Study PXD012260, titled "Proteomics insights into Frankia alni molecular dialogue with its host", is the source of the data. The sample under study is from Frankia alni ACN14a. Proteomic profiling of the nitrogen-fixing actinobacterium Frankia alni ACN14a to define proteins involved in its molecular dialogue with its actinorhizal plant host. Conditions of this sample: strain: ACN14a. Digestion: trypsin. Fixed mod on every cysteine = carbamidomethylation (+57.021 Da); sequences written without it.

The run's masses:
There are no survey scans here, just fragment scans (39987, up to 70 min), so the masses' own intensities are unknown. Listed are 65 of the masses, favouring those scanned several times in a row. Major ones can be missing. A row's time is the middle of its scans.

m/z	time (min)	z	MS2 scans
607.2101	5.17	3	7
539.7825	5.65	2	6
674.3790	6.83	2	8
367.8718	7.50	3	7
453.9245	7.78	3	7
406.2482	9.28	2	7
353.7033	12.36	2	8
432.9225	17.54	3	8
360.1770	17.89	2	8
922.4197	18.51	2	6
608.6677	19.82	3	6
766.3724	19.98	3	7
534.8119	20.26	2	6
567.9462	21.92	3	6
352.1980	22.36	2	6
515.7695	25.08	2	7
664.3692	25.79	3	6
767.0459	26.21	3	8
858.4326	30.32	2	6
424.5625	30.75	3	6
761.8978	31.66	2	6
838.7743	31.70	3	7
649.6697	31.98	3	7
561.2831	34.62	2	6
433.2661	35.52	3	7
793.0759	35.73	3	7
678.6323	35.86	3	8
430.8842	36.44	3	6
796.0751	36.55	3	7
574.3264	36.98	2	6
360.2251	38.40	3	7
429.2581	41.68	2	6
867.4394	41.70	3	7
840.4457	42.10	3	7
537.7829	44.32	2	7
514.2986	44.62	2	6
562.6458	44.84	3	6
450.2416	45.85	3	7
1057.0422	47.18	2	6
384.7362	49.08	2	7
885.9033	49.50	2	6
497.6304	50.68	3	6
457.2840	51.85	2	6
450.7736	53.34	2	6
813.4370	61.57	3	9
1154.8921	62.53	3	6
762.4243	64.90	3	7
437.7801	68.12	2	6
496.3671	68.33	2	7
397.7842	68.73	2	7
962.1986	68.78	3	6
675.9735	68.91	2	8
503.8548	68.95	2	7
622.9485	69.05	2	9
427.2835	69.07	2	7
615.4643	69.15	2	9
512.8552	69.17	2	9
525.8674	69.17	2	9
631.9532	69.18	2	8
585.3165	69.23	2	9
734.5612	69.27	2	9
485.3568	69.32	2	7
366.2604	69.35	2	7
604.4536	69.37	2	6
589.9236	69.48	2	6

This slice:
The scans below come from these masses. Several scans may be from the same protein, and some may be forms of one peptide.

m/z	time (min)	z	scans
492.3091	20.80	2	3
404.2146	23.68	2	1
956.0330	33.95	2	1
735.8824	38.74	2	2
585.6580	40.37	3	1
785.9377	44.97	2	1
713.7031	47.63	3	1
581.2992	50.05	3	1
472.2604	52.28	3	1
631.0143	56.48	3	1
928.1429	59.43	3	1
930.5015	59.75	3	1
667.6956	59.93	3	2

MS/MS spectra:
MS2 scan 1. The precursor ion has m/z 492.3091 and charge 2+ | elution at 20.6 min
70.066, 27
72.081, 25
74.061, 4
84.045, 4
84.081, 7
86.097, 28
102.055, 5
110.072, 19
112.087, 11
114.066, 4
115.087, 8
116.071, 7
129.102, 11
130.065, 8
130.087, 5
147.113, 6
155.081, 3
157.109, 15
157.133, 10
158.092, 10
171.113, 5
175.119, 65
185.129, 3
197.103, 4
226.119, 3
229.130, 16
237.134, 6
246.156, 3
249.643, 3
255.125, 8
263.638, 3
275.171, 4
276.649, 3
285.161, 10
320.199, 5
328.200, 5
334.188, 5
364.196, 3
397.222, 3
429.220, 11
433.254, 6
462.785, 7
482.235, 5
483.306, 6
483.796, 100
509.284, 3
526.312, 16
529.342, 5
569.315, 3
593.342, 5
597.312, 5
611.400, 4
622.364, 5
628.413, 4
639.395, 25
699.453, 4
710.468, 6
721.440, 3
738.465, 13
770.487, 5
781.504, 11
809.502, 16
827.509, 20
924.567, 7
Fragment ions: V immonium = 72.081, L/I immonium = 86.097, R-17 immonium = 112.087, y1-18 = 157.109, internal-AL-28 = 157.133, y1-17 = 158.092, internal-AV = 171.113, y1 = 175.119, internal-AL = 185.129, b2-17 = 197.103, y2-17 = 229.130, y2 = 246.156, b7^2 = 320.199, y3-17 = 328.200, precursor-18^2 = 483.306, precursor-17^2 = 483.796, b6-17 = 509.284, b6 = 526.312, y5 = 529.342, a7 = 611.400, b7-17 = 622.364, y6 = 628.413, b7 = 639.395, y7 = 699.453, a8 = 710.468, b8-17 = 721.440, b8 = 738.465, y8 = 770.487, a9 = 781.504, b9 = 809.502, y9 = 827.509
ID: RGAAVALVAR
Reliability: firm, 99%
Lower-ranked matches: none

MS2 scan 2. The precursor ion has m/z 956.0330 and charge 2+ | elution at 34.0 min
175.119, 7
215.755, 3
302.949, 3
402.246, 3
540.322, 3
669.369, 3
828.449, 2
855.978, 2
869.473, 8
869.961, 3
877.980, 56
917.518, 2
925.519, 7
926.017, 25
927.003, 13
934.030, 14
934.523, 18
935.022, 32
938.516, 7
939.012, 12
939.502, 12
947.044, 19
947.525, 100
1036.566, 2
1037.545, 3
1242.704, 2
Fragment ions: y1 = 175.119, y3 = 402.246, b5 = 540.322, b6 = 669.369, y14^2 = 828.449, y15-17^2 = 869.473, y15^2 = 877.980, precursor-17^2 = 947.525, y10 = 1242.704
ID: RVAVNEMLIRPTEQVR
Reliability: good, 90%
Lower-ranked matches: none

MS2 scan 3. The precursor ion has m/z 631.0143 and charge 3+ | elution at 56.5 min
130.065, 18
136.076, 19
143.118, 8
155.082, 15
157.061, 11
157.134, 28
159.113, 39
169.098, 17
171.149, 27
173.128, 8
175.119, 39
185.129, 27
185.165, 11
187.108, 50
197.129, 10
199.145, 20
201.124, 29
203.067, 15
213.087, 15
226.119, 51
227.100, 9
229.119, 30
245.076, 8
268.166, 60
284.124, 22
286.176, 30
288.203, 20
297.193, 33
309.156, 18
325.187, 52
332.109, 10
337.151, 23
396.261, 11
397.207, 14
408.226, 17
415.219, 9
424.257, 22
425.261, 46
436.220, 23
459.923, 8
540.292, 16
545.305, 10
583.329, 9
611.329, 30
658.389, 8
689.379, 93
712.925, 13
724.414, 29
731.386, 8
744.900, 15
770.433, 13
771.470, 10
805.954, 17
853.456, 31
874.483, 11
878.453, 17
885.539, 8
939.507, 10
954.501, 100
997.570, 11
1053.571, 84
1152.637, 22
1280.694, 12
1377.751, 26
Fragment ions: internal-PG = 155.082, internal-LA-28 = 157.134, a2 = 159.113, b2-18 = 169.098, internal-VV-28 = 171.149, internal-VT-28 = 173.128, y1 = 175.119, internal-LA = 185.129, b2 = 187.108, internal-VV = 199.145, internal-VT = 201.124, internal-PGA = 226.119, internal-VE = 229.119, b3-18 = 268.166, internal-EPG = 284.124, b3 = 286.176, y2 = 288.203, internal-PGAV = 325.187, internal-SVVE = 415.219, internal-PGAVV = 424.257, y3 = 425.261, y4 = 540.292, y13^2 = 689.379, y6 = 724.414, y14-18^2 = 744.900, y7 = 853.456, y8 = 954.501, y9 = 1053.571, y10 = 1152.637, y13 = 1377.751
ID: VSVVEPGAVVTELADHLR
Reliability: firm, 99%
Lower-ranked matches: none

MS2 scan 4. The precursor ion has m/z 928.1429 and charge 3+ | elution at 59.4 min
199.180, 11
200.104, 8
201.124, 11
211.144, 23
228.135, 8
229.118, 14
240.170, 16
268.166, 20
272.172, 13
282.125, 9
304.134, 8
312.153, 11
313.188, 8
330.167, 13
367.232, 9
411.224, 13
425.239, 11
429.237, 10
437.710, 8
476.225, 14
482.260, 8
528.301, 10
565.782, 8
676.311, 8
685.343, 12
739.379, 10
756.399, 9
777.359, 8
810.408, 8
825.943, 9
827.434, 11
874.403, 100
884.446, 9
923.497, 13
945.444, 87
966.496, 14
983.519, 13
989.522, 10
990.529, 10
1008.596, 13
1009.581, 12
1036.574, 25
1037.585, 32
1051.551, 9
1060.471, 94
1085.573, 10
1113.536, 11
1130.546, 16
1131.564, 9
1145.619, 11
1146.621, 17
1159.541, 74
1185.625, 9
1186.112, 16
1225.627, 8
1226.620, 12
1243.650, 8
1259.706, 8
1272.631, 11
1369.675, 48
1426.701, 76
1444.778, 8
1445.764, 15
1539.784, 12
Fragment ions: a2 = 201.124, internal-PI = 211.144, internal-AGV = 228.135, b2 = 229.118, internal-LGP = 268.166, internal-GVM(+15.99) = 304.134, b3-18 = 312.153, internal-VVN = 313.188, b3 = 330.167, internal-GPIV = 367.232, b4-18 = 411.224, internal-PIVD = 425.239, b4 = 429.237, y7^2 = 437.710, y3 = 476.225, b5 = 528.301, y5 = 676.311, y12^2 = 685.343, b7 = 756.399, y6 = 777.359, b8-17 = 810.408, b8 = 827.434, y7 = 874.403, b9 = 884.446, y8 = 945.444, b10-17 = 966.496, b10 = 983.519, y9 = 1060.471, b11-17 = 1113.536, b11 = 1130.546, y10 = 1159.541, b12-18 = 1225.627, b12-17 = 1226.620, b12 = 1243.650, y11 = 1272.631, y12 = 1369.675, y13 = 1426.701, y14 = 1539.784
ID: LDTVVNNAGVM(+15.99)LLGPIVDAPTAEWDR
Reliability: firm, 99%
Lower-ranked matches: none

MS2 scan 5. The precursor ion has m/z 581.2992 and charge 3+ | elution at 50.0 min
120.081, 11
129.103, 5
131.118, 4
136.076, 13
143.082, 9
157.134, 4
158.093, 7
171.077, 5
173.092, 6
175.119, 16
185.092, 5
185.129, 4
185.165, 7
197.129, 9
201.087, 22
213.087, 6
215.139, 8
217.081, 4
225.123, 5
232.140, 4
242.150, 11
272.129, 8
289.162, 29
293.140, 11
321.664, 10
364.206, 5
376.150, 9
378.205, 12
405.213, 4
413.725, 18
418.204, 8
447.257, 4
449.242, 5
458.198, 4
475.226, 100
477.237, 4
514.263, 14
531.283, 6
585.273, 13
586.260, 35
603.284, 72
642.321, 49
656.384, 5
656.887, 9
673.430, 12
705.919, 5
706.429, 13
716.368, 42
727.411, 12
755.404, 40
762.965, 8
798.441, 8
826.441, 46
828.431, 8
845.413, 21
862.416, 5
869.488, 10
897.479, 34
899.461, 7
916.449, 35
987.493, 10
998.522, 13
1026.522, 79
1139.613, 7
Fragment ions: internal-AA = 143.082, internal-LA-28 = 157.134, y1-17 = 158.093, internal-AE-28 = 173.092, y1 = 175.119, internal-LA = 185.129, internal-AE = 201.087, y2 = 232.140, internal-QL = 242.150, y3 = 289.162, y6-18^2 = 293.140, b5^2 = 321.664, b6^2 = 378.205, b7-17^2 = 405.213, b7^2 = 413.725, y4 = 418.204, b8^2 = 449.242, y5-17 = 458.198, y5 = 475.226, b4 = 514.263, y6-18 = 585.273, y6-17 = 586.260, y6 = 603.284, b5 = 642.321, y7 = 716.368, a6 = 727.411, b6 = 755.404, b7 = 826.441, y8 = 845.413, a8 = 869.488, b8 = 897.479, y9 = 916.449, y10 = 987.493, a9 = 998.522, b9 = 1026.522, b10 = 1139.613
ID: DRLEQLAAEIQGEGGR
Reliability: firm, 99%
Lower-ranked matches: none

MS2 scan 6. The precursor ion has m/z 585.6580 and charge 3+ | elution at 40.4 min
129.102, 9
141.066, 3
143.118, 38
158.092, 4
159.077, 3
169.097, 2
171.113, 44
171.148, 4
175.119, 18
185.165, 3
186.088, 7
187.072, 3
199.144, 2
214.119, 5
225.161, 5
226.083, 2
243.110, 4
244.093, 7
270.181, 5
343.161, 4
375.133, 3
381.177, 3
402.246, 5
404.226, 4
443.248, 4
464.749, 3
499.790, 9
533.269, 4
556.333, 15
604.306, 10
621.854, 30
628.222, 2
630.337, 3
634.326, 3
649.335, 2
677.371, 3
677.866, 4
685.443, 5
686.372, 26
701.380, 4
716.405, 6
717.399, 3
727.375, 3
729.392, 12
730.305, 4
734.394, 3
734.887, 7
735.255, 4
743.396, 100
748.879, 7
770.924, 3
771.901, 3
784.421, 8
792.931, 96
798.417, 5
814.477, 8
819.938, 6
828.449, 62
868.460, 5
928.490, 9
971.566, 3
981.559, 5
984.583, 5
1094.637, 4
Against scan 2, the neutral mass is about 156.10 Da lighter. Recurring here: that scan's y1, y3 and y14^2.
Fragment ions: a2 = 143.118, y1-17 = 158.092, b2 = 171.113, y1 = 175.119, internal-VN = 214.119, internal-NE-18 = 226.083, internal-NE = 244.093, b3 = 270.181, internal-VNE = 343.161, internal-NEM = 375.133, y3 = 402.246, y7^2 = 443.248, y8^2 = 499.790, y9^2 = 556.333, y10^2 = 621.854, b12^2 = 677.371, y11-17^2 = 677.866, y11^2 = 686.372, y6 = 729.392, y12-18^2 = 734.394, y12-17^2 = 734.887, y12^2 = 743.396, y13-17^2 = 784.421, y13^2 = 792.931, y14-17^2 = 819.938, y14^2 = 828.449, y7-17 = 868.460, y9-17 = 1094.637
ID: VAVNEMLIRPTEQVR
Reliability: firm, 99%
Lower-ranked matches: none

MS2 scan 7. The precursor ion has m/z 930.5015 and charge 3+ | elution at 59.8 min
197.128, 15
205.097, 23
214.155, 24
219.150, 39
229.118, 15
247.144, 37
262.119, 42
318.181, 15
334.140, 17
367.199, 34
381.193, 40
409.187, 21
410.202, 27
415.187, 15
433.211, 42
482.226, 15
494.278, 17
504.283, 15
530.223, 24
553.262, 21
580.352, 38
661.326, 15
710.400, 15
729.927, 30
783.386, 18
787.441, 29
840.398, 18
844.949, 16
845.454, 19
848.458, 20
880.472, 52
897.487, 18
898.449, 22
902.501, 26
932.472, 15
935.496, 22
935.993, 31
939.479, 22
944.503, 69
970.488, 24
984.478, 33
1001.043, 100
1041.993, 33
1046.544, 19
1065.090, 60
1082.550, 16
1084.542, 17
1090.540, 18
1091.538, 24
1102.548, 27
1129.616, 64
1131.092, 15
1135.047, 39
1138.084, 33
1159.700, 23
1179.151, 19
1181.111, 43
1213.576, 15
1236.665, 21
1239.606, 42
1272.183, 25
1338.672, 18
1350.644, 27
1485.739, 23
Fragment ions: a2 = 219.150, internal-VE = 229.118, b2 = 247.144, b3 = 318.181, internal-FAD = 334.140, b4 = 433.211, y10^2 = 580.352, b6 = 661.326, y13^2 = 729.927, y14^2 = 787.441, y15^2 = 844.949, y15^2 iso1 = 845.454, y23^3 = 848.458, y16^2 = 880.472, b8 = 902.501, y17-18^2 = 935.496, y17-17^2 = 935.993, y17^2 = 944.503, y18^2 = 1001.043, y19^2 = 1065.090, y20^2 = 1129.616, b21^2 = 1131.092, y10 = 1159.700, y21^2 = 1179.151, y22^2 = 1236.665, y23^2 = 1272.183
ID: VFADVEKLQADDIADAIAYIVTRPR
Reliability: firm, 99%
Lower-ranked matches: none
Apparently also in the isolation window: GFGFISVDGGGPDVFVHYSSIVADGYK, 3+, precursor 930.79. Ions: b2 = 205.097, b3 = 262.119, y3 = 367.199, b4 = 409.187, y4 = 482.226, y5 = 553.262, y9 = 939.479, y10 = 1102.548, y11 = 1239.606, y12 = 1338.672, y13 = 1485.739

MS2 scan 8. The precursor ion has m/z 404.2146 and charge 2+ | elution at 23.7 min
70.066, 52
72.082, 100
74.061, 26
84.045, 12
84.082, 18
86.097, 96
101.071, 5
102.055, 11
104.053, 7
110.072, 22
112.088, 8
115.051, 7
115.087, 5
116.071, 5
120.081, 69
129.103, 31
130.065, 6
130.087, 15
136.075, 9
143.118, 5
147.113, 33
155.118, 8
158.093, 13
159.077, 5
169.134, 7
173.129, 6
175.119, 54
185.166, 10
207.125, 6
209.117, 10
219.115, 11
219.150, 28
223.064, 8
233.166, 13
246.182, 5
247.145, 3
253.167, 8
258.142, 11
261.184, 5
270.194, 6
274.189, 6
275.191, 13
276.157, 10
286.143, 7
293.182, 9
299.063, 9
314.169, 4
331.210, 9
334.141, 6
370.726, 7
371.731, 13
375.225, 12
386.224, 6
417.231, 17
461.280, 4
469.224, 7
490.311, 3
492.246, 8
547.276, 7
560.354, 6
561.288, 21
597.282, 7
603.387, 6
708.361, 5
Fragment ions: V immonium = 72.082, E-18 immonium = 84.045, K-17 immonium = 84.082, E immonium = 102.055, F immonium = 120.081, y1-18 = 129.103, y1-17 = 130.087, y1 = 147.113, a2 = 219.150, b2 = 247.145, y2-18 = 258.142, y2 = 276.157, internal-ADV = 286.143, internal-FAD = 334.141, y3 = 375.225, y5 = 561.288, y6 = 708.361
ID: VFADVEK
Reliability: fair, 80%
Lower-ranked matches: none

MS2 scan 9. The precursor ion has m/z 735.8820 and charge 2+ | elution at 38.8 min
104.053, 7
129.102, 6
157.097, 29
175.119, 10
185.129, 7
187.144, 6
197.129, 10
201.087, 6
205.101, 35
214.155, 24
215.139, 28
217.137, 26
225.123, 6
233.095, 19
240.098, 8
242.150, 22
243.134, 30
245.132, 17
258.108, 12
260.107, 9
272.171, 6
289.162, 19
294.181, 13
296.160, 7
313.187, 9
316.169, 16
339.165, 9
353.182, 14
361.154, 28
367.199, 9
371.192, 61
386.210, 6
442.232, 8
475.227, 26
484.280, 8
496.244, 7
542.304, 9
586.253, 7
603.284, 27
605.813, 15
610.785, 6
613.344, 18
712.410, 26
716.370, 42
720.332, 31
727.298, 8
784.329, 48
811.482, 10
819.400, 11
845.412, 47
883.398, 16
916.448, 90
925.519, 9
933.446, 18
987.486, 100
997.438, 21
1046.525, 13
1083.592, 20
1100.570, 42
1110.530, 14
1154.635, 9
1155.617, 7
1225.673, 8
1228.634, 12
Against scan 5, the neutral mass is about 271.13 Da lighter. Shared peaks include that scan's y1, y3, y5, y6, y7, y8, y9 and y10. Shifted by that mass: that scan's b4 to 243.134 (b2 here), b5 to 371.192 (b3 here), b6 to 484.280 (b4 here).
Fragment ions: y1 = 175.119, internal-LA = 185.129, internal-AE = 201.087, internal-QL-28 = 214.155, a2 = 215.139, b2-18 = 225.123, internal-EQ-18 = 240.098, internal-QL = 242.150, b2 = 243.134, internal-EQ = 258.108, y3 = 289.162, internal-QLA = 313.187, b3-18 = 353.182, b3 = 371.192, internal-EQLA = 442.232, y5 = 475.227, b4 = 484.280, y6-17 = 586.253, y6 = 603.284, y12-18^2 = 605.813, y7 = 716.370, y8 = 845.412, y9 = 916.448, y10 = 987.486, y11 = 1100.570, y12 = 1228.634
ID: LEQLAAEIQGEGGR
Reliability: firm, 99%
Lower-ranked matches: none
Apparently also in the isolation window: MLAAGTNVVAGVNPR, 2+, precursor 735.40. Ions: b2 = 245.132, y2 = 272.171, b3 = 316.169, y5 = 542.304, y6 = 613.344, y7 = 712.410, y8 = 811.482, y9 = 925.519, y11 = 1083.592, y12 = 1154.635, y13 = 1225.673

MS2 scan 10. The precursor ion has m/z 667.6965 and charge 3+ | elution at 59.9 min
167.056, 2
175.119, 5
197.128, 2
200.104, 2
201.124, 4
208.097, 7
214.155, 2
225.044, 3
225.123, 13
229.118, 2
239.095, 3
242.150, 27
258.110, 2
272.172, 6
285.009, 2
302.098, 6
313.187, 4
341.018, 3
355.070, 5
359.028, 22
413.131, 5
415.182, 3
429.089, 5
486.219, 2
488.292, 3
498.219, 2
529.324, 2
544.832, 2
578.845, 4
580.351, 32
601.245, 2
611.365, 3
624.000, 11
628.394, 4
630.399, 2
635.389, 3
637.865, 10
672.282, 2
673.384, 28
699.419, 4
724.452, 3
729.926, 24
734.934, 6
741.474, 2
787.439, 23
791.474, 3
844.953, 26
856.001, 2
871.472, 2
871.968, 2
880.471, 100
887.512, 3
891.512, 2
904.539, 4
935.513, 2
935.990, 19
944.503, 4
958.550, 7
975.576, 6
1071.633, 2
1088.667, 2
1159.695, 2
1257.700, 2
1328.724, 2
Compared with scan 7, this peptide measures about 788.41 Da lighter. The peaks in common include that scan's y10, y10^2, y13^2, y14^2, y15^2, y16^2 and y17^2.
Fragment ions: y1 = 175.119, internal-QA = 200.104, internal-VT = 201.124, a2 = 214.155, b2-17 = 225.123, internal-DI = 229.118, b2 = 242.150, internal-ADA = 258.110, y2 = 272.172, internal-ADD = 302.098, b3 = 313.187, internal-ADDI = 415.182, y8^2 = 488.292, y4 = 529.324, y9^2 = 544.832, y10^2 = 580.351, y5-17 = 611.365, y5 = 628.394, y11^2 = 637.865, y12^2 = 673.384, y6-17 = 724.452, y13^2 = 729.926, y6 = 741.474, y14^2 = 787.439, y15^2 = 844.953, y16-18^2 = 871.472, y16-18^2 iso1 = 871.968, y16^2 = 880.471, y7-17 = 887.512, y7 = 904.539, y17-17^2 = 935.990, y17^2 = 944.503, y8-17 = 958.550, y8 = 975.576, y9-17 = 1071.633, y9 = 1088.667, y10 = 1159.695, y11-17 = 1257.700, y12-17 = 1328.724
ID: LQADDIADAIAYIVTRPR
Reliability: firm, 99%
Lower-ranked matches: none

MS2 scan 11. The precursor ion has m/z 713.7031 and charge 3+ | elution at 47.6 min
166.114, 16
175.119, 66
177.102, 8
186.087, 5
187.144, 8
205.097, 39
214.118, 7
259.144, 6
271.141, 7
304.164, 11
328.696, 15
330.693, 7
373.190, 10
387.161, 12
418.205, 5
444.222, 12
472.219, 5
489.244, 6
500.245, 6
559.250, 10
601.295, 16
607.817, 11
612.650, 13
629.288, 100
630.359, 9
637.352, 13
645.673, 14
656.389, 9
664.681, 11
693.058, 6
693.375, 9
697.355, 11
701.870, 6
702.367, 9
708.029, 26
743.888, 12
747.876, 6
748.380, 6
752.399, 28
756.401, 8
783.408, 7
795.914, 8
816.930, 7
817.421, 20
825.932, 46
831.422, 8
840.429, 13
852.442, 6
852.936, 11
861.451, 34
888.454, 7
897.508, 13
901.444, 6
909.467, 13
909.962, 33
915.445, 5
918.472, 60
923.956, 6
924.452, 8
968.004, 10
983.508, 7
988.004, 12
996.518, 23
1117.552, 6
Fragment ions: y2^2 = 166.114, y1 = 175.119, a2 = 177.102, internal-NA = 186.087, b2 = 205.097, internal-VN = 214.118, internal-GVN = 271.141, b3 = 304.164, y5^2 = 330.693, b4 = 418.205, b5-17 = 472.219, b5 = 489.244, y15^3 = 612.650, y10^2 = 637.352, y16^3 = 645.673, y17^3 = 664.681, y11^2 = 701.870, y11^2 iso1 = 702.367, precursor-17^3 = 708.029, y12-17^2 = 743.888, y12^2 = 752.399, y13-18^2 = 816.930, y13-17^2 = 817.421, y13^2 = 825.932, b15-18^2 = 831.422, b15^2 = 840.429, y14-18^2 = 852.442, y14-17^2 = 852.936, y14^2 = 861.451, y15-18^2 = 909.467, y15-17^2 = 909.962, y15^2 = 918.472, y16^2 = 968.004, y17-17^2 = 988.004, y17^2 = 996.518
ID: FGVNAFTESLRQEVTERR
Reliability: firm, 99%
Lower-ranked matches: none

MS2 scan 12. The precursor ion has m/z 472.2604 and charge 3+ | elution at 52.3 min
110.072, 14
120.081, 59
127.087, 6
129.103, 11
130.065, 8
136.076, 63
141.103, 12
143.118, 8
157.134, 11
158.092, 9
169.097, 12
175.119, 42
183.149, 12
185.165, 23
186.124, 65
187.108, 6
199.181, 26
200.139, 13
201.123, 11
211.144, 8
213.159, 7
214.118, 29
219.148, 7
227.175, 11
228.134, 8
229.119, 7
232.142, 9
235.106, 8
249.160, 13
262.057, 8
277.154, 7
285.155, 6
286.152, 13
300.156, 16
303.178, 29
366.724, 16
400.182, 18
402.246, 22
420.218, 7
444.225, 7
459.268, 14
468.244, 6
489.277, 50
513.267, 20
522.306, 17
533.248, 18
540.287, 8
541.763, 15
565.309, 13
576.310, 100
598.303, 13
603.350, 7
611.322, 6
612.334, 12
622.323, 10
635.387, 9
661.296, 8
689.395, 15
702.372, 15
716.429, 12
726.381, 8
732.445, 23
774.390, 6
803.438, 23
Fragment ions: y1-17 = 158.092, internal-SV-18 = 169.097, y1 = 175.119, internal-LV-28 = 185.165, a2 = 186.124, internal-SV = 187.108, internal-NI-28 = 200.139, internal-IS = 201.123, internal-LV = 213.159, b2 = 214.118, internal-NI = 228.134, internal-DL = 229.119, y2 = 232.142, b3 = 285.155, y3-17 = 286.152, internal-ADL = 300.156, y3 = 303.178, b4 = 400.182, y4 = 402.246, y5 = 489.277, b5 = 513.267, y6 = 576.310, b6 = 612.334, y7 = 689.395, b7 = 726.381, y8 = 803.438
ID: NVADLVNISSVAGR
Reliability: firm, 99%
Lower-ranked matches: none

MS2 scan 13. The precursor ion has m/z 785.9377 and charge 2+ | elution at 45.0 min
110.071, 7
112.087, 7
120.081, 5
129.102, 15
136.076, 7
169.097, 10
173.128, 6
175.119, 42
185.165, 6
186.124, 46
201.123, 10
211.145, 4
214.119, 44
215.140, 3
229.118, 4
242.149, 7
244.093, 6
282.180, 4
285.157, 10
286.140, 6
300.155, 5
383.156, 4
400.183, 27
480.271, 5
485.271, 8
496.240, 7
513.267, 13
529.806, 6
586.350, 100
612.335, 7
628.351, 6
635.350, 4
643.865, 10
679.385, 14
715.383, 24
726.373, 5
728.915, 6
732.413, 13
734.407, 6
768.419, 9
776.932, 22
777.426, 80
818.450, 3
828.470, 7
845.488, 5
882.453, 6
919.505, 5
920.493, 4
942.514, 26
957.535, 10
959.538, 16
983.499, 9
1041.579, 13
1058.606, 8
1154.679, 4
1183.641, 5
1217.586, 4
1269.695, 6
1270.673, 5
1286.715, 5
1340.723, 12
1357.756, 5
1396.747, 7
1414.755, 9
Compared with scan 12, this peptide measures about 156.10 Da heavier. Recurring here: scan 12's b2, b3, b4, b5, b6, b7 and y1. Moved by the same mass: scan 12's y6 to 732.413 (y7 here), y7 to 845.488 (y8 here), y8 to 959.538 (y9 here).
Fragment ions: R-17 immonium = 112.087, internal-IS-28 = 173.128, y1 = 175.119, a2 = 186.124, internal-IS = 201.123, b2 = 214.119, internal-DL = 229.118, b3 = 285.157, internal-VAD = 286.140, internal-ADL = 300.155, b4-17 = 383.156, b4 = 400.183, y9^2 = 480.271, a5 = 485.271, b5-17 = 496.240, b5 = 513.267, y10^2 = 529.806, y11^2 = 586.350, b6 = 612.335, y6-17 = 628.351, y12-17^2 = 635.350, y12^2 = 643.865, y13^2 = 679.385, y7-17 = 715.383, b7 = 726.373, y14^2 = 728.915, y7 = 732.413, precursor-18^2 = 776.932, precursor-17^2 = 777.426, y8-17 = 828.470, y8 = 845.488, y9-17 = 942.514, y9 = 959.538, y10-17 = 1041.579, y10 = 1058.606, b12 = 1183.641, y12-17 = 1269.695, y12 = 1286.715, y13-17 = 1340.723, y13 = 1357.756, b14 = 1396.747
ID: NVADLVNISSVAGRR
Reliability: firm, 99%
Lower-ranked matches: none

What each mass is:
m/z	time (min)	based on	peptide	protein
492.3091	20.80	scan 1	RGAAVALVAR	cad
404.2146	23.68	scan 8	VFADVEK (uncertain)	cad, if the peptide is right
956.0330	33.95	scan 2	RVAVNEMLIRPTEQVR	cad
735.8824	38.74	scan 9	LEQLAAEIQGEGGR	cad
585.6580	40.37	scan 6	VAVNEMLIRPTEQVR	cad
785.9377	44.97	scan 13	NVADLVNISSVAGRR	cad
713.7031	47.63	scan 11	FGVNAFTESLRQEVTERR	cad
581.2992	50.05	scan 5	DRLEQLAAEIQGEGGR	cad
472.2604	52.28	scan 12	NVADLVNISSVAGR	cad
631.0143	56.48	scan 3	VSVVEPGAVVTELADHLR	cad
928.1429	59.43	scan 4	LDTVVNNAGVM(+15.99)LLGPIVDAPTAEWDR	cad
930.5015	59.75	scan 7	VFADVEKLQADDIADAIAYIVTRPR	cad
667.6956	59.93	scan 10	LQADDIADAIAYIVTRPR	cad

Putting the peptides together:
- Scans 1, 2, 3, 4, 5, 6, 7, 9, 10, 11, 12 and 13: 12 peptides of Clavaldehyde dehydrogenase (cad, Q0RGK7). These scans cover residues 26-35, 38-53, 81-106, 136-150, 163-180, 183-200 and 210-250 of its 250 residues. Scan 8 may belong here too.